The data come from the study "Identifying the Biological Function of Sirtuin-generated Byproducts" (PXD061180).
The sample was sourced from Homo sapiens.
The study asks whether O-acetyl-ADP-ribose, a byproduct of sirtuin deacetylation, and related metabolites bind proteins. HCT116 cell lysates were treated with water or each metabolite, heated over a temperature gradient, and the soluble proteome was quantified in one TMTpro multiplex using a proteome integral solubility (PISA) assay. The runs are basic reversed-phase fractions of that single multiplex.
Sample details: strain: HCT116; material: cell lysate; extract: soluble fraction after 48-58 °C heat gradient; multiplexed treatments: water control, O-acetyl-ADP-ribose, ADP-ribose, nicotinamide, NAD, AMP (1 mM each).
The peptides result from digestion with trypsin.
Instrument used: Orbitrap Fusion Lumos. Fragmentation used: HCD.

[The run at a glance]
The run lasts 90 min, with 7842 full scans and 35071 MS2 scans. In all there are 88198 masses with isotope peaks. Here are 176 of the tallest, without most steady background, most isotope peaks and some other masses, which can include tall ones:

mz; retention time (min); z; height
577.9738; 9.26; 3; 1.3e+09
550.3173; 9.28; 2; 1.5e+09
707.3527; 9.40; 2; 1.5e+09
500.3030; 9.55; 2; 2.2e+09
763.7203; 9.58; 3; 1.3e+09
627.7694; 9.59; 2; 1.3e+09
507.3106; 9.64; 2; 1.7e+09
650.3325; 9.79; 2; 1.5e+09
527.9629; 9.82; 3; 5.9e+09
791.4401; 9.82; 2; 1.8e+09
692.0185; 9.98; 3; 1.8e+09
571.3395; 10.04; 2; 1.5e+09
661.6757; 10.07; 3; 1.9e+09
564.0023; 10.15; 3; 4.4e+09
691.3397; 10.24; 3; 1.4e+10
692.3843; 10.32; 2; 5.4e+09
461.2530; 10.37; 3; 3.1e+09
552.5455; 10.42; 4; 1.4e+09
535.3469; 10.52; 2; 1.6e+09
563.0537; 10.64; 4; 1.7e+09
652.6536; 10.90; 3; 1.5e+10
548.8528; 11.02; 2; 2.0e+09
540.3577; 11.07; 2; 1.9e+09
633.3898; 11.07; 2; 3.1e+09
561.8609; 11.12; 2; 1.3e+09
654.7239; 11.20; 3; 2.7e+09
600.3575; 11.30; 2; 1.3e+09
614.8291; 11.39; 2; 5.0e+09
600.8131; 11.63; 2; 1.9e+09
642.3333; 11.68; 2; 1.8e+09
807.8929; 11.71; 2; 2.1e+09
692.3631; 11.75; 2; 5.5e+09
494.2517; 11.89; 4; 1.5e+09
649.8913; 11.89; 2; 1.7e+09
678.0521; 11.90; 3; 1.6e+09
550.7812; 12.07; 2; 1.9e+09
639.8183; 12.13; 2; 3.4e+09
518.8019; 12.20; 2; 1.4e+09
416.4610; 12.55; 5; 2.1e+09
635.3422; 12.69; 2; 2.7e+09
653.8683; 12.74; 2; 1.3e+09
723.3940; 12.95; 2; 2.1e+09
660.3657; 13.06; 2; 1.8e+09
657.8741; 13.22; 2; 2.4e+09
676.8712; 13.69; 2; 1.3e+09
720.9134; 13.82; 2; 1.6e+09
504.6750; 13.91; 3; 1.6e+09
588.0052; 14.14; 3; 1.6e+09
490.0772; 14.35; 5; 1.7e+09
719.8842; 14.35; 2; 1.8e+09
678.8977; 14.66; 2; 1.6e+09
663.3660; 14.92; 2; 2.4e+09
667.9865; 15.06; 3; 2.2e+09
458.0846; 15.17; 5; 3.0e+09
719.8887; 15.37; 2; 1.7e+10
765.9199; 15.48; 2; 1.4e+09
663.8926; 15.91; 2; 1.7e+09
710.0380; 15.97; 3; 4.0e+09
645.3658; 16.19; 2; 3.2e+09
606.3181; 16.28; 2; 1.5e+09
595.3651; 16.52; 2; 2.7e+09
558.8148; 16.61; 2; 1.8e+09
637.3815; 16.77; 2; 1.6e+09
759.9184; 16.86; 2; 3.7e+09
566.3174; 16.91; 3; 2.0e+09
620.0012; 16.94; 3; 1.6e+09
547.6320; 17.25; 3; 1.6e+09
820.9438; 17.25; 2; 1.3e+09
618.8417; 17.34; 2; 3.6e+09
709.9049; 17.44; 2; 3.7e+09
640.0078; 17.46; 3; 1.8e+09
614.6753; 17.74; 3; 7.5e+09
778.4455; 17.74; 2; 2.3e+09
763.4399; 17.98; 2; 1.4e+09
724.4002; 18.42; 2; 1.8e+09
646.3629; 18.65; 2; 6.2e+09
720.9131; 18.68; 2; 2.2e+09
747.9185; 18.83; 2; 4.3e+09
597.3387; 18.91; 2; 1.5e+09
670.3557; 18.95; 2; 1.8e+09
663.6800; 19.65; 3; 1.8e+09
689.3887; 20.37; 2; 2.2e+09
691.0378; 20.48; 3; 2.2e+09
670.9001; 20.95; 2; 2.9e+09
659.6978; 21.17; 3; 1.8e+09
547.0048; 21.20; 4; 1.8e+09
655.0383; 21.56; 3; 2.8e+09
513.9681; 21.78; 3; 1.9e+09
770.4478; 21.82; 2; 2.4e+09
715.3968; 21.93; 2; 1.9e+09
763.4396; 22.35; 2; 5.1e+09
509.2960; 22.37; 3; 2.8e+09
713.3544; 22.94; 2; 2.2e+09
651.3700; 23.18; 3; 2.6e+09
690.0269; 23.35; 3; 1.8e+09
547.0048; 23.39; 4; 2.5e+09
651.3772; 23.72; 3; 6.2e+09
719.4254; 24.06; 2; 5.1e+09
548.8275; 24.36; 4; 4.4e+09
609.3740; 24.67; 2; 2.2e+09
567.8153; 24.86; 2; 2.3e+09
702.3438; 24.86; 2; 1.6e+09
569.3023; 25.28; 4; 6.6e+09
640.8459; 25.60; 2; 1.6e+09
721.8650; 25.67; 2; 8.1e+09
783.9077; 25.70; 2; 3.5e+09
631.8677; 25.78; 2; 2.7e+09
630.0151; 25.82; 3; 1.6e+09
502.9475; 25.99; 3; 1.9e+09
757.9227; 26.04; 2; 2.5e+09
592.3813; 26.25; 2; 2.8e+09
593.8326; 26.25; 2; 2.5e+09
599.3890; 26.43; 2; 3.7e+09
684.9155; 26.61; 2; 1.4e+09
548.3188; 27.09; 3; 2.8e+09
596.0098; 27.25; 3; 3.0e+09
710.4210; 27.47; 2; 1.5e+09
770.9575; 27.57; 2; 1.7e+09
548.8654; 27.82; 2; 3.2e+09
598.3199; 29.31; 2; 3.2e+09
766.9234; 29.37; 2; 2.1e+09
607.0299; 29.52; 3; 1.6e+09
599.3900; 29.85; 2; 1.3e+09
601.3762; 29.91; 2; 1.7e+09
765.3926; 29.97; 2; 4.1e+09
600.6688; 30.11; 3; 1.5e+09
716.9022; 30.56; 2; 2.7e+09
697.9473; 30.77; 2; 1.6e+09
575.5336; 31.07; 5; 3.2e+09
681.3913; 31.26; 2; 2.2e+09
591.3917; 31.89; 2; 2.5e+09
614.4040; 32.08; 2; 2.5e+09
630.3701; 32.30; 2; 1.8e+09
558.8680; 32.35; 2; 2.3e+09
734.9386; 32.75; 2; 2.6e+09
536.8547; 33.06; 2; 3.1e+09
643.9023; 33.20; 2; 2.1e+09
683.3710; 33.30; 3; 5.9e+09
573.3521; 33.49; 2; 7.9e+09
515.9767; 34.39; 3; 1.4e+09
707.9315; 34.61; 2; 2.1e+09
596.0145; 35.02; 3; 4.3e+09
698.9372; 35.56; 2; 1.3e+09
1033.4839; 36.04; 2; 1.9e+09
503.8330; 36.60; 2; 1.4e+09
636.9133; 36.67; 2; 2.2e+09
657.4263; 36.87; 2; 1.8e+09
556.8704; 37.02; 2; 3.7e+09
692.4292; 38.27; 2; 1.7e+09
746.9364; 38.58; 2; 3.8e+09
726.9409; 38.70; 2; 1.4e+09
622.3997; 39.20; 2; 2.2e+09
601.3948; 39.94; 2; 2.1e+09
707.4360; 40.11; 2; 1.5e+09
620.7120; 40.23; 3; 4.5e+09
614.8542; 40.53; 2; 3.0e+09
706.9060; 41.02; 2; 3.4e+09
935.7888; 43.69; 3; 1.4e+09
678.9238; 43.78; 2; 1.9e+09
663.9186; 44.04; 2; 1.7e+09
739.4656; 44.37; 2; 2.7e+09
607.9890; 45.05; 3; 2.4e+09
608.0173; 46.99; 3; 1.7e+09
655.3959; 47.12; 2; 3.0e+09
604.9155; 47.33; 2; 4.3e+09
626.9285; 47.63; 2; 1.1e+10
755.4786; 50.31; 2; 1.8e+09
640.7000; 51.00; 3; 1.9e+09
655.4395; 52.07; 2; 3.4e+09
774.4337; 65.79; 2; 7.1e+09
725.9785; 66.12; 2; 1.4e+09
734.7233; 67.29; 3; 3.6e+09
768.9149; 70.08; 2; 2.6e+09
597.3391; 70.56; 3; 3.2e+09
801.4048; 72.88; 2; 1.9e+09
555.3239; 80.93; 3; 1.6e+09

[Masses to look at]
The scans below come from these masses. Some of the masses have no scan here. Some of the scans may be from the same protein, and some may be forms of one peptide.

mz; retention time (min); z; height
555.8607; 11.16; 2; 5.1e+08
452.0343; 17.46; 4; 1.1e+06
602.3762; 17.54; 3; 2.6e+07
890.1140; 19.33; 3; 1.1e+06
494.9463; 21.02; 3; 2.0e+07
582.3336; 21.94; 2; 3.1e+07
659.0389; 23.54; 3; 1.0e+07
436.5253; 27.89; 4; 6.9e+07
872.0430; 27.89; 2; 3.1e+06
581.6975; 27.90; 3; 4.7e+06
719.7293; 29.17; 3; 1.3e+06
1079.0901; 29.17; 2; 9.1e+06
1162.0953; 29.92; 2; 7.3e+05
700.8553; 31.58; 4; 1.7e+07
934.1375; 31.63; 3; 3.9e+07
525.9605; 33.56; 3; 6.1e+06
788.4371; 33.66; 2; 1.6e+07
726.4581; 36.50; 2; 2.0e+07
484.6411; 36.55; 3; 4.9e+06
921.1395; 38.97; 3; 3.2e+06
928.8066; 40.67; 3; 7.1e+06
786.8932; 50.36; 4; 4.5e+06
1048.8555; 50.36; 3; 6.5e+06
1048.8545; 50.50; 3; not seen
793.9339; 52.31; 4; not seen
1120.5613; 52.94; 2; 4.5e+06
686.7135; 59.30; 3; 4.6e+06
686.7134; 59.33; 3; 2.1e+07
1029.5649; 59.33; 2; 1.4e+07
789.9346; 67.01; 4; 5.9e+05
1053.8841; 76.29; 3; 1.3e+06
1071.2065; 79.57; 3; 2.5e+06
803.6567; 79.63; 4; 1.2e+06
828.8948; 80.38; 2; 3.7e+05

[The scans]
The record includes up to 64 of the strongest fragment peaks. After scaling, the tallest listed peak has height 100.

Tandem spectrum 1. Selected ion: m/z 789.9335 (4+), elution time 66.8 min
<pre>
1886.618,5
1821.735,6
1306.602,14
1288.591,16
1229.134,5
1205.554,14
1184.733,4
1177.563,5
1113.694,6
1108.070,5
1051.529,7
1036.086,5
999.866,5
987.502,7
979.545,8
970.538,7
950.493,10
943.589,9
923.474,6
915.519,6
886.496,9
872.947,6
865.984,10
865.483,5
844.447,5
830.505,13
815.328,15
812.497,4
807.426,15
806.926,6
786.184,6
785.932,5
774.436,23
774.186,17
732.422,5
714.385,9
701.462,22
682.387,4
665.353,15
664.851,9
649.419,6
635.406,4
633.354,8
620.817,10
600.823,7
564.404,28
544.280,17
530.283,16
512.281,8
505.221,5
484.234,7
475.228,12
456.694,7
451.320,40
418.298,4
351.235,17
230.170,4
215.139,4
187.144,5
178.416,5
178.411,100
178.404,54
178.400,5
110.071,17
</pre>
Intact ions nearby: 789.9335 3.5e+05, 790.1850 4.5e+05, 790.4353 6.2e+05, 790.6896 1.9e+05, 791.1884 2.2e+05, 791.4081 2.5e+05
Top candidate: [TMTpro]-LQGEM[Oxidation]AHIQVGQMTQAGLLEHLK[TMTpro]
Certainty: 0.99
From: Golgin subfamily A member 3 (GOLGA3, Q08378)
Annotated peaks:
m/z 451.320: y1
m/z 564.404: y2
m/z 701.462: y3
m/z 351.235: y3 2+
m/z 830.505: y4
m/z 943.589: y5
m/z 1113.694: y7
m/z 1184.733: y8
m/z 865.483: y13 2+
m/z 418.298: b1
m/z 732.422: b4
m/z 950.493: b6
m/z 544.280: b7 2+
m/z 600.823: b8 2+
m/z 664.851: b9 2+
m/z 714.385: b10 2+
m/z 806.926: b12 2+
m/z 812.497: y4-H2O
m/z 970.538: y15-NH3 2+
m/z 886.496: b6-CH4SO
m/z 110.071: immonium H
m/z 865.984: y13 2+ M+1

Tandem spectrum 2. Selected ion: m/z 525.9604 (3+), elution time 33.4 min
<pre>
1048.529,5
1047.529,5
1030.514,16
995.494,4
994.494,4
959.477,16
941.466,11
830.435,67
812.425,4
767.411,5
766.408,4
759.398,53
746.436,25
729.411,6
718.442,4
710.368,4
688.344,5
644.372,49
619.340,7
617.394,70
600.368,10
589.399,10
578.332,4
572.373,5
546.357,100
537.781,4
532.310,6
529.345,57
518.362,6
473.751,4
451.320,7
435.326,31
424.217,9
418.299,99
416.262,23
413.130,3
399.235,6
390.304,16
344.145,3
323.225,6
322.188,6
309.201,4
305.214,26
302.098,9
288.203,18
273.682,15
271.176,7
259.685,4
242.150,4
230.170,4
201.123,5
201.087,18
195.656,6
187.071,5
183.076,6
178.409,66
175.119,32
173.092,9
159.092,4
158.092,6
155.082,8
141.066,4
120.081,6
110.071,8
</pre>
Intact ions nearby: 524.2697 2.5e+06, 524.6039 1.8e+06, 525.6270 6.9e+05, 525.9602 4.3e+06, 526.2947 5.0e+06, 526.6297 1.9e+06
Top candidate: [TMTpro]-LQAEADDLQIR
Certainty: 0.99
From: Golgin subfamily A member 3 (GOLGA3, Q08378)
Annotated peaks:
m/z 175.119: y1
m/z 288.203: y2
m/z 416.262: y3
m/z 529.345: y4
m/z 644.372: y5
m/z 759.398: y6
m/z 830.435: y7
m/z 959.477: y8
m/z 1030.514: y9
m/z 418.299: b1
m/z 546.357: b2
m/z 617.394: b3
m/z 746.436: b4
m/z 1047.529: b7
m/z 158.092: y1-NH3
m/z 271.176: y2-NH3
m/z 399.235: y3-NH3
m/z 812.425: y7-H2O
m/z 941.466: y8-H2O
m/z 600.368: b3-NH3
m/z 729.411: b4-NH3
m/z 390.304: a1
m/z 518.362: a2
m/z 589.399: a3
m/z 718.442: a4
m/z 173.092: int. AE-CO
m/z 183.076: int. AE-H2O
m/z 187.071: int. AD
m/z 201.087: int. AE
m/z 242.150: int. LQ
m/z 302.098: int. ADD
m/z 344.145: int. DDL
m/z 305.214: intact tag
m/z 1048.529: b7 M+1

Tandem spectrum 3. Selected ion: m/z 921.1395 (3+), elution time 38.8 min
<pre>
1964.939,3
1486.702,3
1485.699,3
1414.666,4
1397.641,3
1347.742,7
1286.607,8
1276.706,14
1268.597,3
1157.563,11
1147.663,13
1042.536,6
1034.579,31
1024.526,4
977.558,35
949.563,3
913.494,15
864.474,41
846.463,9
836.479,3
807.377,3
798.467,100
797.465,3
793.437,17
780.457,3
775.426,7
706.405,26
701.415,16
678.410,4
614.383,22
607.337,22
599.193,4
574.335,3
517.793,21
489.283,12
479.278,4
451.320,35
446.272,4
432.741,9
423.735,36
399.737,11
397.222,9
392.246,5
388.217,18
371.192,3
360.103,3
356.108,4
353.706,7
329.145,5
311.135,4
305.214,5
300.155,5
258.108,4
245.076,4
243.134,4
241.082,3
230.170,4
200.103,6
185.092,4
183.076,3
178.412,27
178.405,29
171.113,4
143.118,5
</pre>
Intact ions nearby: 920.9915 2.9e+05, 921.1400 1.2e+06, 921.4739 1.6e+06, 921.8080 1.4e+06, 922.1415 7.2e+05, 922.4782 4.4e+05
Top candidate: [TMTpro]-SSQVSALGLEAQEDEDPSYK[TMTpro]
Certainty: 0.99
From: Rho guanine nucleotide exchange factor 5 (ARHGEF5, Q12774) (or a close relative)
Annotated peaks:
m/z 451.320: y1
m/z 614.383: y2
m/z 701.415: y3
m/z 798.467: y4
m/z 399.737: y4 2+
m/z 913.494: y5
m/z 1042.536: y6
m/z 1157.563: y7
m/z 1286.607: y8
m/z 1414.666: y9
m/z 1485.699: y10
m/z 392.246: b1
m/z 479.278: b2
m/z 607.337: b3
m/z 706.405: b4
m/z 793.437: b5
m/z 864.474: b6
m/z 977.558: b7
m/z 1034.579: b8
m/z 1147.663: b9
m/z 1276.706: b10
m/z 1347.742: b11
m/z 780.457: y4-H2O
m/z 1024.526: y6-H2O
m/z 1268.597: y8-H2O
m/z 1397.641: y9-NH3
m/z 775.426: b5-H2O
m/z 846.463: b6-H2O
m/z 678.410: a4
m/z 836.479: a6
m/z 949.563: a7
m/z 143.118: int. LG-CO
m/z 171.113: int. LG
m/z 185.092: int. PS
m/z 200.103: int. AQ
m/z 243.134: int. LE
m/z 245.076: int. ED
m/z 258.108: int. QE
m/z 300.155: int. GLE
m/z 311.135: int. EAQ-H2O
m/z 329.145: int. EAQ
m/z 360.103: int. DED
m/z 371.192: int. GLEA
m/z 305.214: intact tag
m/z 1486.702: y10 M+1

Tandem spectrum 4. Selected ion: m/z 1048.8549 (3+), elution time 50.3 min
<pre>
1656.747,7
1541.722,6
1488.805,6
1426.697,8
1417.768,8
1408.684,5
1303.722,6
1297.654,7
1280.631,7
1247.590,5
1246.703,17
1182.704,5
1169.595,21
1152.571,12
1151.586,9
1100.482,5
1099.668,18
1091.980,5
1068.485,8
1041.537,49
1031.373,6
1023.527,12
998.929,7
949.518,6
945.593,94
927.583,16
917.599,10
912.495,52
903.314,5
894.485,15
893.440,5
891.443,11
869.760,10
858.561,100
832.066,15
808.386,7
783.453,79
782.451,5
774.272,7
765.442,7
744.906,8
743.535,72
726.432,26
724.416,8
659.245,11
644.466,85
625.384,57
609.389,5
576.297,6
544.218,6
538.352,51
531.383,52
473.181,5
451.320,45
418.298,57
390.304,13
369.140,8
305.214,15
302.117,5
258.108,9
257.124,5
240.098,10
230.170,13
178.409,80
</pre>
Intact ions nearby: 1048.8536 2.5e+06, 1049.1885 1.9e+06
Top candidate: [TMTpro]-ILLVDSPGM[Oxidation]GNADDEQQEEGTSSK[TMTpro]
Certainty: 0.99
From: General transcription factor 3C polypeptide 4 (GTF3C4, Q9UKN8)
Annotated peaks:
m/z 451.320: y1
m/z 538.352: y2
m/z 625.384: y3
m/z 726.432: y4
m/z 783.453: y5
m/z 912.495: y6
m/z 1041.537: y7
m/z 1169.595: y8
m/z 1297.654: y9
m/z 1426.697: y10
m/z 1541.722: y11
m/z 1656.747: y12
m/z 1100.482: y18 2+
m/z 418.298: b1
m/z 531.383: b2
m/z 644.466: b3
m/z 743.535: b4
m/z 858.561: b5
m/z 945.593: b6
m/z 1099.668: b8
m/z 1246.703: b9
m/z 1303.722: b10
m/z 1417.768: b11
m/z 1488.805: b12
m/z 765.442: y5-H2O
m/z 894.485: y6-H2O
m/z 1023.527: y7-H2O
m/z 1151.586: y8-H2O
m/z 1152.571: y8-NH3
m/z 576.297: y8-H2O 2+
m/z 1280.631: y9-NH3
m/z 1408.684: y10-H2O
m/z 1068.485: y18-CH4SO 2+
m/z 1091.980: y18-NH3 2+
m/z 927.583: b6-H2O
m/z 1182.704: b9-CH4SO
m/z 390.304: a1
m/z 917.599: a6
m/z 240.098: int. EQ-H2O
m/z 257.124: int. QQ
m/z 258.108: int. EQ
m/z 302.117: int. PGM[Oxidation]
m/z 473.181: int. PGM[Oxidation]GN
m/z 544.218: int. PGM[Oxidation]GNA
m/z 305.214: intact tag

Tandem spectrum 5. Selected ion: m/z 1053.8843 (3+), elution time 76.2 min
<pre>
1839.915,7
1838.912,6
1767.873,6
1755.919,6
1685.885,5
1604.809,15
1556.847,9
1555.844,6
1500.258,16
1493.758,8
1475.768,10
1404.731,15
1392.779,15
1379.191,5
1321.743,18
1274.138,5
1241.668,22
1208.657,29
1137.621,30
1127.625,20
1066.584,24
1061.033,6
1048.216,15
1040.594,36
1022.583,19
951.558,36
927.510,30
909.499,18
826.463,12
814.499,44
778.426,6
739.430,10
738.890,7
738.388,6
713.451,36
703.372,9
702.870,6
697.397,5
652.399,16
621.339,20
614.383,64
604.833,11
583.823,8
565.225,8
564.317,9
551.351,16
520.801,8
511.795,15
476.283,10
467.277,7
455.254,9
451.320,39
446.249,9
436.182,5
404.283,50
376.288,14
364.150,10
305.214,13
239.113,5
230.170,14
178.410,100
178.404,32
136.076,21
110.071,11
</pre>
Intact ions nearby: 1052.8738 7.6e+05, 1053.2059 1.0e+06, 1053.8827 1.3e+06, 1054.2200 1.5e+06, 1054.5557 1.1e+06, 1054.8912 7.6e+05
Top candidate: [TMTpro]-VFTSSTISGGYAEYALAADHTVYK[TMTpro]
Certainty: 0.99
From: Quinone oxidoreductase (CRYZ, Q08257)
Annotated peaks:
m/z 451.320: y1
m/z 614.383: y2
m/z 713.451: y3
m/z 814.499: y4
m/z 951.558: y5
m/z 476.283: y5 2+
m/z 1066.584: y6
m/z 1137.621: y7
m/z 1208.657: y8
m/z 604.833: y8 2+
m/z 1321.743: y9
m/z 1392.779: y10
m/z 1555.844: y11
m/z 778.426: y11 2+
m/z 1755.919: y13
m/z 404.283: b1
m/z 551.351: b2
m/z 652.399: b3
m/z 739.430: b4
m/z 826.463: b5
m/z 927.510: b6
m/z 1040.594: b7
m/z 1127.625: b8
m/z 1241.668: b10
m/z 1404.731: b11
m/z 1475.768: b12
m/z 1604.809: b13
m/z 1767.873: b14
m/z 1838.912: b15
m/z 467.277: y5-H2O 2+
m/z 909.499: b6-H2O
m/z 1022.583: b7-H2O
m/z 376.288: a1
m/z 1048.216: parent-NH3 3+
m/z 239.113: int. HT
m/z 364.150: int. YAE
m/z 110.071: immonium H
m/z 136.076: immonium Y
m/z 305.214: intact tag
m/z 1556.847: y11 M+1
m/z 1839.915: b15 M+1

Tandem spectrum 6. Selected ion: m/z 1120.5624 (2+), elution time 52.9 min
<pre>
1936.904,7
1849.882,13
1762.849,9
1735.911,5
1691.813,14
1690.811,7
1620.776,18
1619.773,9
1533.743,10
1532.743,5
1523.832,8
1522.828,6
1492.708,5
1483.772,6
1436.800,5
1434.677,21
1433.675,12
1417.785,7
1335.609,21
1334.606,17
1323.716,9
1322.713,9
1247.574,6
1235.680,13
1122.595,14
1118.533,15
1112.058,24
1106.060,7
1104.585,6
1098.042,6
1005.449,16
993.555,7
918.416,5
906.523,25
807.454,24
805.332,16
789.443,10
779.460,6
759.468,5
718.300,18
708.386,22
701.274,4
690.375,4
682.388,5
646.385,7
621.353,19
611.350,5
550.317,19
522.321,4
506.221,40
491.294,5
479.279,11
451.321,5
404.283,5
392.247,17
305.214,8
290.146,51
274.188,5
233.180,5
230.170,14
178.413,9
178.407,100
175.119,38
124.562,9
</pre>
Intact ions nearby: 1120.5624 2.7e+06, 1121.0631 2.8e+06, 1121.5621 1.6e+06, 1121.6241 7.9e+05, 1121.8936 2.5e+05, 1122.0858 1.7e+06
Top candidate: [TMTpro]-SSAASVVSEISLSPDTDDR
Certainty: 0.99
From: Golgin subfamily A member 3 (GOLGA3, Q08378)
Annotated peaks:
m/z 175.119: y1
m/z 290.146: y2
m/z 506.221: y4
m/z 718.300: y6
m/z 805.332: y7
m/z 918.416: y8
m/z 1005.449: y9
m/z 1118.533: y10
m/z 1247.574: y11
m/z 1334.606: y12
m/z 1433.675: y13
m/z 1532.743: y14
m/z 1619.773: y15
m/z 1690.811: y16
m/z 392.247: b1
m/z 479.279: b2
m/z 550.317: b3
m/z 621.353: b4
m/z 708.386: b5
m/z 807.454: b6
m/z 906.523: b7
m/z 993.555: b8
m/z 1122.595: b9
m/z 1235.680: b10
m/z 1322.713: b11
m/z 1522.828: b13
m/z 701.274: y6-NH3
m/z 690.375: b5-H2O
m/z 789.443: b6-H2O
m/z 1104.585: b9-H2O
m/z 1417.785: b12-H2O
m/z 522.321: a3
m/z 779.460: a6
m/z 1112.058: parent-NH3 2+
m/z 305.214: intact tag
m/z 1323.716: b11 M+1
m/z 1335.609: y12 M+1
m/z 1434.677: y13 M+1
m/z 1523.832: b13 M+1
m/z 1691.813: y16 M+1

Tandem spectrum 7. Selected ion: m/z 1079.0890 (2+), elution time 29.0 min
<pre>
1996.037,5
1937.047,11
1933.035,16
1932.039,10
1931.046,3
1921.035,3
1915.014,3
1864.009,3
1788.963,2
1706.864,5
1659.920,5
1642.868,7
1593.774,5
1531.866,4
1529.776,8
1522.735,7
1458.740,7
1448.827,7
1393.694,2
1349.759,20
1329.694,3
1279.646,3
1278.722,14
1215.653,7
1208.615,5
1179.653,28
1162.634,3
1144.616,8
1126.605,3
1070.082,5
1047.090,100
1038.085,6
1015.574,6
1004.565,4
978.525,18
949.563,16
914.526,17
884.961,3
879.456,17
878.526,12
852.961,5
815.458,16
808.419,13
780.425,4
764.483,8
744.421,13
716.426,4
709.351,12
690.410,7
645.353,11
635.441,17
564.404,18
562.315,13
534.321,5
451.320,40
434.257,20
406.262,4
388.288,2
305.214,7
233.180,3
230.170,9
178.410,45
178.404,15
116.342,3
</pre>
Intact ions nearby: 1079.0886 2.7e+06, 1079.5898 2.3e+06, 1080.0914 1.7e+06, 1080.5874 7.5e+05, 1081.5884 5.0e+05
Top candidate: [TMTpro]-EQM[Oxidation]VAVTEANEALK[TMTpro]
Certainty: 0.99
From: Golgin subfamily A member 3 (GOLGA3, Q08378)
Annotated peaks:
m/z 451.320: y1
m/z 564.404: y2
m/z 635.441: y3
m/z 764.483: y4
m/z 878.526: y5
m/z 949.563: y6
m/z 1179.653: y8
m/z 1278.722: y9
m/z 1349.759: y10
m/z 1448.827: y11
m/z 434.257: b1
m/z 562.315: b2
m/z 709.351: b3
m/z 808.419: b4
m/z 879.456: b5
m/z 978.525: b6
m/z 1208.615: b8
m/z 1279.646: b9
m/z 1393.694: b10
m/z 1522.735: b11
m/z 1593.774: b12
m/z 1706.864: b13
m/z 1162.634: y8-NH3
m/z 1531.866: y12-CH4SO
m/z 1659.920: y13-CH4SO
m/z 645.353: b3-CH4SO
m/z 744.421: b4-CH4SO
m/z 815.458: b5-CH4SO
m/z 914.526: b6-CH4SO
m/z 1015.574: b7-CH4SO
m/z 1144.616: b8-CH4SO
m/z 1215.653: b9-CH4SO
m/z 1329.694: b10-CH4SO
m/z 1458.740: b11-CH4SO
m/z 1529.776: b12-CH4SO
m/z 1642.868: b13-CH4SO
m/z 406.262: a1
m/z 534.321: a2
m/z 780.425: a4
m/z 1047.090: parent-CH4SO 2+
m/z 1070.082: parent-H2O 2+
m/z 305.214: intact tag

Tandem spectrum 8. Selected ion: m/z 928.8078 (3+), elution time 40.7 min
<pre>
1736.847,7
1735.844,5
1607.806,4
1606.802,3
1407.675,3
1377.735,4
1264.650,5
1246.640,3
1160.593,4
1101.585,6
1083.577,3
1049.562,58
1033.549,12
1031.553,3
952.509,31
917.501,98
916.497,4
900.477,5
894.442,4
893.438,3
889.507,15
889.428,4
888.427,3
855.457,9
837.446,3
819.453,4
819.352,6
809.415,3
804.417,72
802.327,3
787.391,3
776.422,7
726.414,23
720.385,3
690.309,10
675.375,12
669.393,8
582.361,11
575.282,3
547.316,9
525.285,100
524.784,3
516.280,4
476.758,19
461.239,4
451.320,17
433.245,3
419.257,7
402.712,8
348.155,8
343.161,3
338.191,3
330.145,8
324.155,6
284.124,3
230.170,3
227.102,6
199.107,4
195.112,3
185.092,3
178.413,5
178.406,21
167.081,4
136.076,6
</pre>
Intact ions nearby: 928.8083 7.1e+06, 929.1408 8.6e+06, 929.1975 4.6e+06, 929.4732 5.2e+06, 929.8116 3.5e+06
Top candidate: [TMTpro]-NQQEIPSYLNDEPPEGSMK[TMTpro]
Certainty: 0.99
From: Transmembrane protein 263 (TMEM263, Q8WUH6)
Annotated peaks:
m/z 451.320: y1
m/z 582.361: y2
m/z 669.393: y3
m/z 726.414: y4
m/z 855.457: y5
m/z 952.509: y6
m/z 476.758: y6 2+
m/z 1049.562: y7
m/z 525.285: y7 2+
m/z 1407.675: y10
m/z 419.257: b1
m/z 547.316: b2
m/z 675.375: b3
m/z 804.417: b4
m/z 917.501: b5
m/z 1101.585: b7
m/z 1264.650: b8
m/z 1377.735: b9
m/z 1606.802: b11
m/z 1735.844: b12
m/z 837.446: y5-H2O
m/z 1031.553: y7-H2O
m/z 516.280: y7-H2O 2+
m/z 1160.593: y8-H2O
m/z 787.391: b4-NH3
m/z 900.477: b5-NH3
m/z 1083.577: b7-H2O
m/z 1246.640: b8-H2O
m/z 776.422: a4
m/z 889.507: a5
m/z 167.081: int. PS-H2O
m/z 185.092: int. PS
m/z 195.112: int. PP
m/z 199.107: int. EP-CO
m/z 227.102: int. EP
m/z 284.124: int. PEG
m/z 324.155: int. EPP
m/z 330.145: int. PSY-H2O
m/z 343.161: int. LND
m/z 348.155: int. PSY
m/z 461.239: int. IPSY
m/z 575.282: int. PSYLN
m/z 690.309: int. PSYLND
m/z 136.076: immonium Y
m/z 1607.806: b11 M+1
m/z 1736.847: b12 M+1

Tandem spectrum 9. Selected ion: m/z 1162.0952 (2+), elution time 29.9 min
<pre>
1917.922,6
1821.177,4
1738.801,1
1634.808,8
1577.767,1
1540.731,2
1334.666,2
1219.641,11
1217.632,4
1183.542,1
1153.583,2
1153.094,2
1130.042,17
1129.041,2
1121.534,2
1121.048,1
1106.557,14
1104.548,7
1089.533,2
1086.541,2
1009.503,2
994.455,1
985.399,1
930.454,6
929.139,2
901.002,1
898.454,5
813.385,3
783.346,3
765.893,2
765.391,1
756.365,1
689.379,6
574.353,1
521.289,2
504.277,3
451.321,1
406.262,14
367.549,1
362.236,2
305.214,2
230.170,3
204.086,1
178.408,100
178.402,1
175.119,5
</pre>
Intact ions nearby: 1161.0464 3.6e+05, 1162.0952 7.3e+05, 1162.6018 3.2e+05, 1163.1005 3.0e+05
Top candidate: [TMTpro]-TPADGGSVDLPPVGHDELSR
Certainty: 0.99
From: Zinc finger and BTB domain-containing protein 10 (ZBTB10, Q96DT7)
Annotated peaks:
m/z 175.119: y1
m/z 504.277: y4
m/z 756.365: y6
m/z 813.385: y7
m/z 1009.503: y9
m/z 1106.557: y10
m/z 1219.641: y11
m/z 1334.666: y12
m/z 1634.808: y16
m/z 1917.922: y19
m/z 406.262: b1
m/z 574.353: b3
m/z 689.379: b4
m/z 1104.548: b9
m/z 1217.632: b10
m/z 1089.533: y10-NH3
m/z 1086.541: b9-H2O
m/z 1153.094: parent-H2O 2+
m/z 1153.583: parent-NH3 2+
m/z 305.214: intact tag

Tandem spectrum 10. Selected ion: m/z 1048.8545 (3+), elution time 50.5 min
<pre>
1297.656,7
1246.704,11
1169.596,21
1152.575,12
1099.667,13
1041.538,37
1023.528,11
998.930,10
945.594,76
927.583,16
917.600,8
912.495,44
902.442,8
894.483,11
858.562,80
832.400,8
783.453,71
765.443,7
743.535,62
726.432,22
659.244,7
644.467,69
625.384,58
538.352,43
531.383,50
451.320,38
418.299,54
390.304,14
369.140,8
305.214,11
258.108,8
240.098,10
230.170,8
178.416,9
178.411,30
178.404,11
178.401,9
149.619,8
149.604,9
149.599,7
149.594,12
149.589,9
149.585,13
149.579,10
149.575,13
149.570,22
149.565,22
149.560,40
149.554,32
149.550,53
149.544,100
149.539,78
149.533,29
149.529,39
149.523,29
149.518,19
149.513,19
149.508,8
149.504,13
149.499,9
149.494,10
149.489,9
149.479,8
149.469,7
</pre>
Same precursor as scan 4 and at about the same time. Recurring here: scan 4's y2, y3, y4, y5, y6, y7, y8 and y9.
Top candidate: [TMTpro]-ILLVDSPGM[Oxidation]GNADDEQQEEGTSSK[TMTpro]
Certainty: 0.99
From: General transcription factor 3C polypeptide 4 (GTF3C4, Q9UKN8)
Annotated peaks:
m/z 451.320: y1
m/z 538.352: y2
m/z 625.384: y3
m/z 726.432: y4
m/z 783.453: y5
m/z 912.495: y6
m/z 1041.538: y7
m/z 1169.596: y8
m/z 1297.656: y9
m/z 418.299: b1
m/z 531.383: b2
m/z 644.467: b3
m/z 743.535: b4
m/z 858.562: b5
m/z 945.594: b6
m/z 1099.667: b8
m/z 1246.704: b9
m/z 765.443: y5-H2O
m/z 894.483: y6-H2O
m/z 1023.528: y7-H2O
m/z 1152.575: y8-NH3
m/z 927.583: b6-H2O
m/z 390.304: a1
m/z 917.600: a6
m/z 240.098: int. EQ-H2O
m/z 258.108: int. EQ
m/z 305.214: intact tag

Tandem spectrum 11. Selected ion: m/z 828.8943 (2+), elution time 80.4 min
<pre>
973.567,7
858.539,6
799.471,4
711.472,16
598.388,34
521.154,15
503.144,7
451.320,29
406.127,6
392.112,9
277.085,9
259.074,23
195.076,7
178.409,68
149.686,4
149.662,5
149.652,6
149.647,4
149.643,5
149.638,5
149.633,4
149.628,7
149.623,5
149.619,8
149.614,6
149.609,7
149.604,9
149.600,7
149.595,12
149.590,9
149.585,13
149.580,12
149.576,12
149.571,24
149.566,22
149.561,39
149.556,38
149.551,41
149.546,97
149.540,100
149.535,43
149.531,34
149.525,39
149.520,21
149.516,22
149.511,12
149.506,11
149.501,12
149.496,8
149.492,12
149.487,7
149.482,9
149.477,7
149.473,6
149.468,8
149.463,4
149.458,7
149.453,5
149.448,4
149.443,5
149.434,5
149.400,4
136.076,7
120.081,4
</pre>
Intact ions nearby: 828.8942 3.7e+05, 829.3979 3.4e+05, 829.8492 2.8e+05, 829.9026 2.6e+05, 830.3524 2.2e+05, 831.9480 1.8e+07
Top candidate: [Acetyl]-SM[Oxidation]EDYDFLFK[TMTpro]
Certainty: 0.99
From: Ras-related protein Rab-30 (RAB30, Q15771)
Annotated peaks:
m/z 451.320: y1
m/z 598.388: y2
m/z 711.472: y3
m/z 858.539: y4
m/z 973.567: y5
m/z 277.085: b2
m/z 406.127: b3
m/z 521.154: b4
m/z 259.074: b2-H2O
m/z 503.144: b4-H2O
m/z 120.081: immonium F
m/z 136.076: immonium Y

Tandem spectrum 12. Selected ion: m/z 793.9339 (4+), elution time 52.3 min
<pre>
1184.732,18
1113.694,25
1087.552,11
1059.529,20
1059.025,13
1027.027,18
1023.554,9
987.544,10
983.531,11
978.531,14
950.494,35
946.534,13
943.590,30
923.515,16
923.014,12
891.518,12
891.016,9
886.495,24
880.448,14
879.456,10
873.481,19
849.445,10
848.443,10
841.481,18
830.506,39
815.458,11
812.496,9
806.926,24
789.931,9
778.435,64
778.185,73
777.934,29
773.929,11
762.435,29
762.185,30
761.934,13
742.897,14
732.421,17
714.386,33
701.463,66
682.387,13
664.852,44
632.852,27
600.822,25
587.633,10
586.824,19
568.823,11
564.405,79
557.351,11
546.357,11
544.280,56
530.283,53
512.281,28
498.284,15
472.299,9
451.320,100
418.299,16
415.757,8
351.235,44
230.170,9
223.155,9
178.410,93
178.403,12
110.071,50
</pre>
Compared with scan 1, this peptide measures about 16.00 Da heavier. The peaks in common include that scan's y1, y2, y3, y3 2+, y4, y5, y7 and y8. Moved by the same mass, divided by the ion's charge: that scan's y13 2+ to 873.481.
Top candidate: [TMTpro]-LQGEM[Oxidation]AHIQVGQM[Oxidation]TQAGLLEHLK[TMTpro]
Certainty: 0.99
From: Golgin subfamily A member 3 (GOLGA3, Q08378)
Annotated peaks:
m/z 451.320: y1
m/z 564.405: y2
m/z 701.463: y3
m/z 351.235: y3 2+
m/z 830.506: y4
m/z 415.757: y4 2+
m/z 943.590: y5
m/z 472.299: y5 2+
m/z 1113.694: y7
m/z 557.351: y7 2+
m/z 1184.732: y8
m/z 873.481: y13 2+
m/z 923.014: y14 2+
m/z 418.299: b1
m/z 546.357: b2
m/z 732.421: b4
m/z 879.456: b5
m/z 950.494: b6
m/z 1087.552: b7
m/z 544.280: b7 2+
m/z 600.822: b8 2+
m/z 664.852: b9 2+
m/z 714.386: b10 2+
m/z 742.897: b11 2+
m/z 806.926: b12 2+
m/z 880.448: b13 2+
m/z 1059.025: b17 2+
m/z 812.496: y4-H2O
m/z 841.481: y13-CH4SO 2+
m/z 891.016: y14-CH4SO 2+
m/z 978.531: y15-NH3 2+
m/z 815.458: b5-CH4SO
m/z 886.495: b6-CH4SO
m/z 1023.554: b7-CH4SO
m/z 777.934: parent-CH4SO 4+
m/z 110.071: immonium H
m/z 778.185: parent-CH4SO 4+ M+1
m/z 778.435: parent-CH4SO 4+ M+2
m/z 891.518: y14-CH4SO 2+ M+1
m/z 923.515: y14 2+ M+1
m/z 1059.529: b17 2+ M+1

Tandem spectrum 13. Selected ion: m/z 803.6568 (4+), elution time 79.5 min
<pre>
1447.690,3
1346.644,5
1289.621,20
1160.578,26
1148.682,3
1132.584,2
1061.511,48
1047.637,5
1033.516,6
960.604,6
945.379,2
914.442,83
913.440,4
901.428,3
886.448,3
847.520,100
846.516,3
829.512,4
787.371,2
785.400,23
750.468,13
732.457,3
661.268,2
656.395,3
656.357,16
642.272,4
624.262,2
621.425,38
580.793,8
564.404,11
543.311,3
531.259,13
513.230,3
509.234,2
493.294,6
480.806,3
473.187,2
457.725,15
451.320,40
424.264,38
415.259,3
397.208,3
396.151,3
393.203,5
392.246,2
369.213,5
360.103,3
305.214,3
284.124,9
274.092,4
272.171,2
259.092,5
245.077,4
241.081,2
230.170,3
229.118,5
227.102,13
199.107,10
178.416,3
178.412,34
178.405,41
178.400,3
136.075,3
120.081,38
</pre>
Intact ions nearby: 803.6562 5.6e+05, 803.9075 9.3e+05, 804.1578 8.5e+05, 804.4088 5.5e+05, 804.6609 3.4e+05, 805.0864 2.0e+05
Top candidate: [TMTpro]-STYEEFVEGTGSLDEDTSLPEGLK[TMTpro]
Certainty: 0.99
From: Mitochondrial inner membrane m-AAA protease component AFG3L2 (AFG3L2, Q9Y4W6)
Annotated peaks:
m/z 451.320: y1
m/z 564.404: y2
m/z 621.425: y3
m/z 750.468: y4
m/z 847.520: y5
m/z 424.264: y5 2+
m/z 960.604: y6
m/z 480.806: y6 2+
m/z 1047.637: y7
m/z 1148.682: y8
m/z 392.246: b1
m/z 493.294: b2
m/z 656.357: b3
m/z 785.400: b4
m/z 914.442: b5
m/z 1061.511: b6
m/z 1160.578: b7
m/z 1289.621: b8
m/z 1346.644: b9
m/z 1447.690: b10
m/z 732.457: y4-H2O
m/z 829.512: y5-H2O
m/z 415.259: y5-H2O 2+
m/z 886.448: a5
m/z 1033.516: a6
m/z 1132.584: a7
m/z 199.107: int. PE-CO
m/z 227.102: int. PE
m/z 229.118: int. VE
m/z 241.081: int. EE-H2O
m/z 245.077: int. DE
m/z 259.092: int. EE
m/z 284.124: int. PEG
m/z 360.103: int. DED
m/z 397.208: int. LPEG
m/z 473.187: int. LDED
m/z 120.081: immonium F
m/z 136.075: immonium Y
m/z 305.214: intact tag

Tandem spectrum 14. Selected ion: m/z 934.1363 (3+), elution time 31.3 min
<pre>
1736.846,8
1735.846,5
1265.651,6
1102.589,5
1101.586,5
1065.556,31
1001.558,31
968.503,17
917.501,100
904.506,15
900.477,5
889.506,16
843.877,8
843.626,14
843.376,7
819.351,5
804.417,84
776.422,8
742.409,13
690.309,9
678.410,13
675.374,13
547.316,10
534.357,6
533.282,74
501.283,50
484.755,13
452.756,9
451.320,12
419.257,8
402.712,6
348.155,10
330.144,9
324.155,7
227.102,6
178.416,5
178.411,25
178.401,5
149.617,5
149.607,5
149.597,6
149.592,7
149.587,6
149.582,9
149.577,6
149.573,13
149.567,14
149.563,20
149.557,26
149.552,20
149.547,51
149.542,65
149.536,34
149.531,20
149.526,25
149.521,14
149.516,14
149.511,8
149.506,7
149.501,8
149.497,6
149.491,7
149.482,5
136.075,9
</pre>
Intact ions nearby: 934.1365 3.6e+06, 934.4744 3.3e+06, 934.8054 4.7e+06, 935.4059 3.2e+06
Against scan 8, this peptide measures about 15.99 Da heavier. Recurring here: that scan's b1, b2, b3, b4, b5, b7, b12 and y1. Moved by the same mass, divided by the ion's charge: that scan's y4 to 742.409, y6 to 968.503, y6 2+ to 484.755, y7 to 1065.556, y7 2+ to 533.282.
Top candidate: [TMTpro]-NQQEIPSYLNDEPPEGSM[Oxidation]K[TMTpro]
Certainty: 0.99
From: Transmembrane protein 263 (TMEM263, Q8WUH6)
Annotated peaks:
m/z 451.320: y1
m/z 742.409: y4
m/z 968.503: y6
m/z 484.755: y6 2+
m/z 1065.556: y7
m/z 533.282: y7 2+
m/z 419.257: b1
m/z 547.316: b2
m/z 675.374: b3
m/z 804.417: b4
m/z 917.501: b5
m/z 1101.586: b7
m/z 1735.846: b12
m/z 534.357: y2-CH4SO
m/z 678.410: y4-CH4SO
m/z 904.506: y6-CH4SO
m/z 452.756: y6-CH4SO 2+
m/z 1001.558: y7-CH4SO
m/z 501.283: y7-CH4SO 2+
m/z 900.477: b5-NH3
m/z 776.422: a4
m/z 889.506: a5
m/z 324.155: int. EPP
m/z 330.144: int. PSY-H2O
m/z 348.155: int. PSY
m/z 690.309: int. PSYLND
m/z 136.075: immonium Y
m/z 1102.589: b7 M+1
m/z 1736.846: b12 M+1

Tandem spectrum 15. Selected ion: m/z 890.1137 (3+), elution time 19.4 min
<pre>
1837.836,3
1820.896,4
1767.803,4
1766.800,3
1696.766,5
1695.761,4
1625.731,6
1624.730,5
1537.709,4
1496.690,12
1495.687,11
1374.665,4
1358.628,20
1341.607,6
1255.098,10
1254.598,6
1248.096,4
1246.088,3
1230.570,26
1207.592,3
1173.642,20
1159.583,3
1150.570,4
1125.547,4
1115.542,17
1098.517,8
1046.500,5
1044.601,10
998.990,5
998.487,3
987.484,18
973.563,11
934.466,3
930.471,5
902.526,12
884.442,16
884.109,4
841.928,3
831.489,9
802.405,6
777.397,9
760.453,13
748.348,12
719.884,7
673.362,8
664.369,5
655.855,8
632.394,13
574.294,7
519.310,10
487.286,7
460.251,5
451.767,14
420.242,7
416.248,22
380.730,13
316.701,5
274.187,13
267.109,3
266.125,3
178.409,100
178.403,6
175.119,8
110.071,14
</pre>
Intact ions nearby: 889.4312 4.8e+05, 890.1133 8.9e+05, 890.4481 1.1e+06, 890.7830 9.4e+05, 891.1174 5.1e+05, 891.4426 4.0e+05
Top candidate: [TMTpro]-DVLQAAAAEHQDQGQEVNGEVR
Certainty: 0.99
From: Golgin subfamily A member 3 (GOLGA3, Q08378)
Annotated peaks:
m/z 175.119: y1
m/z 274.187: y2
m/z 460.251: y4
m/z 574.294: y5
m/z 673.362: y6
m/z 802.405: y7
m/z 930.471: y8
m/z 987.484: y9
m/z 1115.542: y10
m/z 1230.570: y11
m/z 1358.628: y12
m/z 1495.687: y13
m/z 748.348: y13 2+
m/z 1624.730: y14
m/z 1695.761: y15
m/z 1766.800: y16
m/z 1837.836: y17
m/z 420.242: b1
m/z 519.310: b2
m/z 632.394: b3
m/z 760.453: b4
m/z 831.489: b5
m/z 902.526: b6
m/z 973.563: b7
m/z 1044.601: b8
m/z 1173.642: b9
m/z 655.855: b10 2+
m/z 719.884: b11 2+
m/z 777.397: b12 2+
m/z 998.487: b16 2+
m/z 1098.517: y10-NH3
m/z 1341.607: y12-NH3
m/z 884.109: parent-H2O 3+
m/z 884.442: parent-NH3 3+
m/z 266.125: int. HQ
m/z 267.109: int. EH
m/z 110.071: immonium H
m/z 998.990: b16 2+ M+1
m/z 1496.690: y13 M+1
m/z 1625.731: y14 M+1
m/z 1696.766: y15 M+1
m/z 1767.803: y16 M+1

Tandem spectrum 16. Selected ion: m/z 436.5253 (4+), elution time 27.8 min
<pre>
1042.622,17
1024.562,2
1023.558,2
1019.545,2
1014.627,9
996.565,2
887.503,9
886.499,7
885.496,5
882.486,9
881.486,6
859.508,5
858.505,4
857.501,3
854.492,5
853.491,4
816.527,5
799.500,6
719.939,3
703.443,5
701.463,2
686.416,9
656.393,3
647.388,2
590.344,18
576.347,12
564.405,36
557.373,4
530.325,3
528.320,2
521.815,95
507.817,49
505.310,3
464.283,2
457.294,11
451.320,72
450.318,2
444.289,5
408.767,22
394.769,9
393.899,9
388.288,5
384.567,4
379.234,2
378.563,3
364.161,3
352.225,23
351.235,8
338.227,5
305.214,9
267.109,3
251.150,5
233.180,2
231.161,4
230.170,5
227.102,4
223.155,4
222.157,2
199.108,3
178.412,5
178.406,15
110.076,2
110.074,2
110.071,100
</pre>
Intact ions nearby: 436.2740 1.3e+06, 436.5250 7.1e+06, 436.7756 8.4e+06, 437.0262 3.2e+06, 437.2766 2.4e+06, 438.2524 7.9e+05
Top candidate: [TMTpro]-RLELPEHLK[TMTpro]
Certainty: 0.99
From: Riboflavin kinase (RFK, Q969G6)
Annotated peaks:
m/z 451.320: y1
m/z 564.405: y2
m/z 701.463: y3
m/z 351.235: y3 2+
m/z 464.283: y5 2+
m/z 231.161: b1 2+
m/z 703.443: b3
m/z 352.225: b3 2+
m/z 816.527: b4
m/z 408.767: b4 2+
m/z 457.294: b5 2+
m/z 1042.622: b6
m/z 521.815: b6 2+
m/z 590.344: b7 2+
m/z 393.899: b7 3+
m/z 576.347: y7-H2O 2+
m/z 557.373: b2-NH3
m/z 686.416: b3-NH3
m/z 799.500: b4-NH3
m/z 1014.627: a6
m/z 199.108: int. PE-CO
m/z 223.155: int. HL-CO
m/z 227.102: int. PE
m/z 251.150: int. HL
m/z 267.109: int. EH
m/z 364.161: int. PEH
m/z 110.071: immonium H
m/z 305.214: intact tag

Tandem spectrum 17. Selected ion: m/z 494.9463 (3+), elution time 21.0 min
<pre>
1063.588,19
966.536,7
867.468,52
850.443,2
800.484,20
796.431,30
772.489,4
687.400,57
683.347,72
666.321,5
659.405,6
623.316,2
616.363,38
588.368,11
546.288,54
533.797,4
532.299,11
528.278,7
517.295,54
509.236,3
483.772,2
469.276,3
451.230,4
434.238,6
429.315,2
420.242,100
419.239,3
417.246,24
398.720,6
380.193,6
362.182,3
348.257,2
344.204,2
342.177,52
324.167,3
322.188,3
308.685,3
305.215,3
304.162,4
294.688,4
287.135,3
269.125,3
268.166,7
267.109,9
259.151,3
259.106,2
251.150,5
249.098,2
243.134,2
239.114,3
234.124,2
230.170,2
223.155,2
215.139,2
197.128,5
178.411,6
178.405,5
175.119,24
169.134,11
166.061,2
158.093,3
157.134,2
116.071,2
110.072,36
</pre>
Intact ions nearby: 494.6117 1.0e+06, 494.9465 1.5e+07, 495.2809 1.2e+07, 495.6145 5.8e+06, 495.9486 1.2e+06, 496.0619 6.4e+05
Top candidate: [TMTpro]-DPVALHELER
Certainty: 0.99
From: Calmodulin-regulated spectrin-associated protein 1 (CAMSAP1, Q5T5Y3)
Annotated peaks:
m/z 175.119: y1
m/z 304.162: y2
m/z 417.246: y3
m/z 546.288: y4
m/z 683.347: y5
m/z 342.177: y5 2+
m/z 796.431: y6
m/z 398.720: y6 2+
m/z 867.468: y7
m/z 434.238: y7 2+
m/z 966.536: y8
m/z 483.772: y8 2+
m/z 1063.588: y9
m/z 532.299: y9 2+
m/z 420.242: b1
m/z 517.295: b2
m/z 616.363: b3
m/z 687.400: b4
m/z 800.484: b5
m/z 469.276: b6 2+
m/z 533.797: b7 2+
m/z 158.093: y1-NH3
m/z 287.135: y2-NH3
m/z 528.278: y4-H2O
m/z 666.321: y5-NH3
m/z 850.443: y7-NH3
m/z 588.368: a3
m/z 659.405: a4
m/z 772.489: a5
m/z 169.134: int. PV-CO
m/z 197.128: int. PV
m/z 215.139: int. EL-CO
m/z 223.155: int. LH-CO
m/z 239.114: int. HE-CO
m/z 243.134: int. EL
m/z 249.098: int. HE-H2O
m/z 251.150: int. LH
m/z 267.109: int. HE
m/z 268.166: int. PVA
m/z 322.188: int. ALH
m/z 362.182: int. LHE-H2O
m/z 380.193: int. LHE
m/z 451.230: int. ALHE
m/z 509.236: int. HELE
m/z 110.072: immonium H
m/z 305.215: intact tag

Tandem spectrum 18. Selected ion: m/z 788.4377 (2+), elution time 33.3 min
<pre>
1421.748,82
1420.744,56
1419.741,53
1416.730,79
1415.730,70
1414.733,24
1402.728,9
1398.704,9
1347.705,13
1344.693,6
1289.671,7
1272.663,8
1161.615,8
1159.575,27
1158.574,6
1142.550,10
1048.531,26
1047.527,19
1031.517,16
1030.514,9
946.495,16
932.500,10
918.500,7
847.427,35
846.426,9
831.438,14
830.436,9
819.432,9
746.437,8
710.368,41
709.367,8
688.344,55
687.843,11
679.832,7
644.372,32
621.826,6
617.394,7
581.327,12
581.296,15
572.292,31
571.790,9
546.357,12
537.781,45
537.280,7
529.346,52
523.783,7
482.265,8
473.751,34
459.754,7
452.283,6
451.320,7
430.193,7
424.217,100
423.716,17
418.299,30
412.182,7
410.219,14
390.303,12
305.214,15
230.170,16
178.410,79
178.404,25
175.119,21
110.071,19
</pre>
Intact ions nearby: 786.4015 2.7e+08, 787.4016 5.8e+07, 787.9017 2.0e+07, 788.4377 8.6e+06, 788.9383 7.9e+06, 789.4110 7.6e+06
Same neutral mass as scan 2, in a different charge state and at about the same time. Shared peaks include that scan's b3, b4, b7, y1, y4, y5, y7 and y9.
Top candidate: [TMTpro]-LQAEADDLQIR
Certainty: 0.99
From: Golgin subfamily A member 3 (GOLGA3, Q08378)
Annotated peaks:
m/z 175.119: y1
m/z 529.346: y4
m/z 644.372: y5
m/z 830.436: y7
m/z 1030.514: y9
m/z 1158.574: y10
m/z 418.299: b1
m/z 546.357: b2
m/z 617.394: b3
m/z 746.437: b4
m/z 932.500: b6
m/z 1047.527: b7
m/z 390.303: a1
m/z 305.214: intact tag

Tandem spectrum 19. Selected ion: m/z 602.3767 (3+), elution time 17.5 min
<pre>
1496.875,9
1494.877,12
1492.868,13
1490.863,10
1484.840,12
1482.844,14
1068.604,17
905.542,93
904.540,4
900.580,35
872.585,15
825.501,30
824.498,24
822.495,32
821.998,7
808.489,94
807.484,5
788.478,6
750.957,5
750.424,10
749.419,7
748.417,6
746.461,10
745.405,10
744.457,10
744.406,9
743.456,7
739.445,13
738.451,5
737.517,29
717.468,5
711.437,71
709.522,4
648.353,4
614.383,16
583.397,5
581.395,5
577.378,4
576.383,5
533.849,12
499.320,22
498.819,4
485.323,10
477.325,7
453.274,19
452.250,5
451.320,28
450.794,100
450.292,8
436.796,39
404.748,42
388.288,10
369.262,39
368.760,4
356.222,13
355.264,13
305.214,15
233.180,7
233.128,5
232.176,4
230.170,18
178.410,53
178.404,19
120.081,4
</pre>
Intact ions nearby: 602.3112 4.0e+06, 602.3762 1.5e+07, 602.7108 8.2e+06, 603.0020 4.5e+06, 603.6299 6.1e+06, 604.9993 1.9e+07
Top candidate: [TMTpro]-K[TMTpro]YPPPYK[TMTpro]
Certainty: 0.99
From: Isoform 2 of Ubiquitin-associated protein 2-like (UBAP2L, Q14157-1)
Annotated peaks:
m/z 451.320: y1
m/z 614.383: y2
m/z 711.437: y3
m/z 356.222: y3 2+
m/z 808.489: y4
m/z 404.748: y4 2+
m/z 905.542: y5
m/z 453.274: y5 2+
m/z 1068.604: y6
m/z 737.517: b1
m/z 369.262: b1 2+
m/z 900.580: b2
m/z 450.794: b2 2+
m/z 499.320: b3 2+
m/z 709.522: a1
m/z 872.585: a2
m/z 305.214: intact tag

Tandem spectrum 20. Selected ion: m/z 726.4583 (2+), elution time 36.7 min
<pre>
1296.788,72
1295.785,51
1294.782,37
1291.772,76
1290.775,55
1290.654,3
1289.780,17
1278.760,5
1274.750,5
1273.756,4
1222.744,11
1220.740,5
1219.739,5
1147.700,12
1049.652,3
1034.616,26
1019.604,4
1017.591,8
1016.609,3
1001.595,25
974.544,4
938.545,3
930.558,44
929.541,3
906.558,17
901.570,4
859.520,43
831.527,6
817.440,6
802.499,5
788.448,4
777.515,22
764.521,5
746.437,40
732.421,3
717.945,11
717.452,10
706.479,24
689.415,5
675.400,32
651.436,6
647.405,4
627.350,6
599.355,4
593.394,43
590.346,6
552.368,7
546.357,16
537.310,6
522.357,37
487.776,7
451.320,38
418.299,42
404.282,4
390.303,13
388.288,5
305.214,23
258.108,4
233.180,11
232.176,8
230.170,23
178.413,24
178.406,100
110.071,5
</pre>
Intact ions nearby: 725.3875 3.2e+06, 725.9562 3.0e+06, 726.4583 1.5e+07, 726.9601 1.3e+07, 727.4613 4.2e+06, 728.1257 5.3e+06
Top candidate: [TMTpro]-LQEALAAK[TMTpro]
Certainty: 0.99
From: Golgin subfamily A member 3 (GOLGA3, Q08378)
Annotated peaks:
m/z 451.320: y1
m/z 522.357: y2
m/z 593.394: y3
m/z 706.479: y4
m/z 777.515: y5
m/z 906.558: y6
m/z 1034.616: y7
m/z 418.299: b1
m/z 546.357: b2
m/z 675.400: b3
m/z 746.437: b4
m/z 859.520: b5
m/z 930.558: b6
m/z 1001.595: b7
m/z 1016.609: y7-H2O
m/z 1017.591: y7-NH3
m/z 390.303: a1
m/z 647.405: a3
m/z 831.527: a5
m/z 717.452: parent-H2O 2+
m/z 717.945: parent-NH3 2+
m/z 258.108: int. QE
m/z 305.214: intact tag

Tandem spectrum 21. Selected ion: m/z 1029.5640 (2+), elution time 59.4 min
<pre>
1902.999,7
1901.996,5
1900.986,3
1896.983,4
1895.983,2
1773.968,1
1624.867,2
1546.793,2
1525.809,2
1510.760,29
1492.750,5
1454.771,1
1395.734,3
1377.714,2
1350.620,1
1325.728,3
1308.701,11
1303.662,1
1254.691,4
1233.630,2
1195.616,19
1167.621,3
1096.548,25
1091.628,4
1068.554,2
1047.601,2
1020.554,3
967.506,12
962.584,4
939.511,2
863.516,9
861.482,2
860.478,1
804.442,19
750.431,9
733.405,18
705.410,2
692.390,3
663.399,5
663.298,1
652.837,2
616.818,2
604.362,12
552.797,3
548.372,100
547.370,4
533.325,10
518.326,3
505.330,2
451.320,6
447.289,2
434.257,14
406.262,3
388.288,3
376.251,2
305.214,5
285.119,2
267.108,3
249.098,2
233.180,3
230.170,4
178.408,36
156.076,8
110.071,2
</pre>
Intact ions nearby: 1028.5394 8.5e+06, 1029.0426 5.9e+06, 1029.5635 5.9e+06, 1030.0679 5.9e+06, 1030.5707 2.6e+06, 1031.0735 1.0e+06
Top candidate: [TMTpro]-EVAEAYEVLSDPK[TMTpro]
Certainty: 0.99
From: DnaJ homolog subfamily B member 4 (DNAJB4, Q9UDY4)
Annotated peaks:
m/z 451.320: y1
m/z 548.372: y2
m/z 663.399: y3
m/z 750.431: y4
m/z 863.516: y5
m/z 962.584: y6
m/z 1091.628: y7
m/z 1254.691: y8
m/z 1325.728: y9
m/z 1454.771: y10
m/z 1525.809: y11
m/z 1624.867: y12
m/z 434.257: b1
m/z 533.325: b2
m/z 604.362: b3
m/z 733.405: b4
m/z 804.442: b5
m/z 967.506: b6
m/z 1096.548: b7
m/z 1195.616: b8
m/z 1308.701: b9
m/z 1395.734: b10
m/z 1510.760: b11
m/z 1377.714: b10-H2O
m/z 1492.750: b11-H2O
m/z 406.262: a1
m/z 505.330: a2
m/z 705.410: a4
m/z 939.511: a6
m/z 1068.554: a7
m/z 1167.621: a8
m/z 1020.554: parent-H2O 2+
m/z 305.214: intact tag

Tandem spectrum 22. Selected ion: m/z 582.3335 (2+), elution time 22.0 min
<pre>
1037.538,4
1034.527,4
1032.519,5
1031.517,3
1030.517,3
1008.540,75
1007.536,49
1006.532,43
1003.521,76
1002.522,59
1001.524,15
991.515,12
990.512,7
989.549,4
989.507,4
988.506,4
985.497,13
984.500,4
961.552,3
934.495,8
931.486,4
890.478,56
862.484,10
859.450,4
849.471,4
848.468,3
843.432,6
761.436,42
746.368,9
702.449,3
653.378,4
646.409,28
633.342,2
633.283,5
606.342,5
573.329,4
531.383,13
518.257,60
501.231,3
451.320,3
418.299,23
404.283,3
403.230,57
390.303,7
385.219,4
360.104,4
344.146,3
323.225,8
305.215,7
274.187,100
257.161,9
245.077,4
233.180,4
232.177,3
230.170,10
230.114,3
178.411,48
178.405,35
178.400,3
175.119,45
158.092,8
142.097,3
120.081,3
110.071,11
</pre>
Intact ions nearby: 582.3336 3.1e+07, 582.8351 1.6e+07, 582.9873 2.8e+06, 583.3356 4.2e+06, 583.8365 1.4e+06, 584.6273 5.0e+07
Top candidate: [TMTpro]-LIDDEVR
Certainty: 0.99
From: Mitochondrial inner membrane m-AAA protease component AFG3L2 (AFG3L2, Q9Y4W6)
Annotated peaks:
m/z 175.119: y1
m/z 274.187: y2
m/z 403.230: y3
m/z 518.257: y4
m/z 633.283: y5
m/z 746.368: y6
m/z 418.299: b1
m/z 531.383: b2
m/z 646.409: b3
m/z 761.436: b4
m/z 890.478: b5
m/z 989.549: b6
m/z 158.092: y1-NH3
m/z 257.161: y2-NH3
m/z 385.219: y3-H2O
m/z 501.231: y4-NH3
m/z 390.303: a1
m/z 862.484: a5
m/z 961.552: a6
m/z 573.329: parent-H2O 2+
m/z 245.077: int. DE
m/z 344.146: int. IDD
m/z 360.104: int. DDE
m/z 305.215: intact tag

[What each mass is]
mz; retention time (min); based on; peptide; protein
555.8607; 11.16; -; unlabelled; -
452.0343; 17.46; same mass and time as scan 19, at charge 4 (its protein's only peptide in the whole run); [TMTpro]-K[TMTpro]YPPPYK[TMTpro]; UBAP2L (rests on one peptide)
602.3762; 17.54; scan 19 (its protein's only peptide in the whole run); [TMTpro]-K[TMTpro]YPPPYK[TMTpro]; UBAP2L (rests on one peptide)
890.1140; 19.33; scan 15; [TMTpro]-DVLQAAAAEHQDQGQEVNGEVR; GOLGA3
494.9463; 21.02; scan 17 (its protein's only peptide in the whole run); [TMTpro]-DPVALHELER; CAMSAP1 (rests on one peptide)
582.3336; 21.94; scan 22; [TMTpro]-LIDDEVR; AFG3L2
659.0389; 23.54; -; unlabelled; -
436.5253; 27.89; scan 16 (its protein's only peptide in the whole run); [TMTpro]-RLELPEHLK[TMTpro]; RFK (rests on one peptide)
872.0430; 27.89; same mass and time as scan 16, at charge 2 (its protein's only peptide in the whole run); [TMTpro]-RLELPEHLK[TMTpro]; RFK (rests on one peptide)
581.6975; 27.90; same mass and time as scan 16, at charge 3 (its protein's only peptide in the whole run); [TMTpro]-RLELPEHLK[TMTpro]; RFK (rests on one peptide)
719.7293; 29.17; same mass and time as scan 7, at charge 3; [TMTpro]-EQM[Oxidation]VAVTEANEALK[TMTpro]; GOLGA3
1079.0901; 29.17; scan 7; [TMTpro]-EQM[Oxidation]VAVTEANEALK[TMTpro]; GOLGA3
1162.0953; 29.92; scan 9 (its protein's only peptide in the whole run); [TMTpro]-TPADGGSVDLPPVGHDELSR; ZBTB10 (rests on one peptide)
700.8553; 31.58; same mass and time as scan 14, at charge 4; [TMTpro]-NQQEIPSYLNDEPPEGSM[Oxidation]K[TMTpro]; TMEM263
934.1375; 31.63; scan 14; [TMTpro]-NQQEIPSYLNDEPPEGSM[Oxidation]K[TMTpro]; TMEM263
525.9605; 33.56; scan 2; [TMTpro]-LQAEADDLQIR; GOLGA3
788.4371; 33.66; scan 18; [TMTpro]-LQAEADDLQIR; GOLGA3
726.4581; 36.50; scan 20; [TMTpro]-LQEALAAK[TMTpro]; GOLGA3
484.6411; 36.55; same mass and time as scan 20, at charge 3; [TMTpro]-LQEALAAK[TMTpro]; GOLGA3
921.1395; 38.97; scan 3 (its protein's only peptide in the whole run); [TMTpro]-SSQVSALGLEAQEDEDPSYK[TMTpro]; ARHGEF5 (or a close relative) (rests on one peptide)
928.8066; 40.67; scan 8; [TMTpro]-NQQEIPSYLNDEPPEGSMK[TMTpro]; TMEM263
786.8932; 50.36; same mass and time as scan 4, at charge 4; [TMTpro]-ILLVDSPGM[Oxidation]GNADDEQQEEGTSSK[TMTpro]; GTF3C4
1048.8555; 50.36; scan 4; [TMTpro]-ILLVDSPGM[Oxidation]GNADDEQQEEGTSSK[TMTpro]; GTF3C4
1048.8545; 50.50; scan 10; [TMTpro]-ILLVDSPGM[Oxidation]GNADDEQQEEGTSSK[TMTpro]; GTF3C4
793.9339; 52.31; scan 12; [TMTpro]-LQGEM[Oxidation]AHIQVGQM[Oxidation]TQAGLLEHLK[TMTpro]; GOLGA3
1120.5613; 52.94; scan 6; [TMTpro]-SSAASVVSEISLSPDTDDR; GOLGA3
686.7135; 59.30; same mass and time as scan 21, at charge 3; [TMTpro]-EVAEAYEVLSDPK[TMTpro]; DNAJB4
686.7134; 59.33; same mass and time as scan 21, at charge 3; [TMTpro]-EVAEAYEVLSDPK[TMTpro]; DNAJB4
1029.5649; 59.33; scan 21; [TMTpro]-EVAEAYEVLSDPK[TMTpro]; DNAJB4
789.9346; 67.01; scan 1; [TMTpro]-LQGEM[Oxidation]AHIQVGQMTQAGLLEHLK[TMTpro]; GOLGA3
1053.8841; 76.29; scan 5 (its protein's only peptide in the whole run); [TMTpro]-VFTSSTISGGYAEYALAADHTVYK[TMTpro]; CRYZ (rests on one peptide)
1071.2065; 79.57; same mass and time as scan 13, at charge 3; [TMTpro]-STYEEFVEGTGSLDEDTSLPEGLK[TMTpro]; AFG3L2
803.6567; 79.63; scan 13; [TMTpro]-STYEEFVEGTGSLDEDTSLPEGLK[TMTpro]; AFG3L2
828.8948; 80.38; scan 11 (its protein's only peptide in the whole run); [Acetyl]-SM[Oxidation]EDYDFLFK[TMTpro]; RAB30 (rests on one peptide)

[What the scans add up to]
- Scans 1, 2, 6, 7, 12, 15, 18 and 20: 6 peptides of Golgin subfamily A member 3 (GOLGA3, Q08378). These scans cover residues 278-296, 363-384, 592-614, 944-957, 1010-1017 and 1233-1243 of its 1498 residues.
- Scans 13 and 22: 2 peptides of Mitochondrial inner membrane m-AAA protease component AFG3L2 (AFG3L2, Q9Y4W6). These scans cover residues 696-702 and 754-777 of its 797 residues.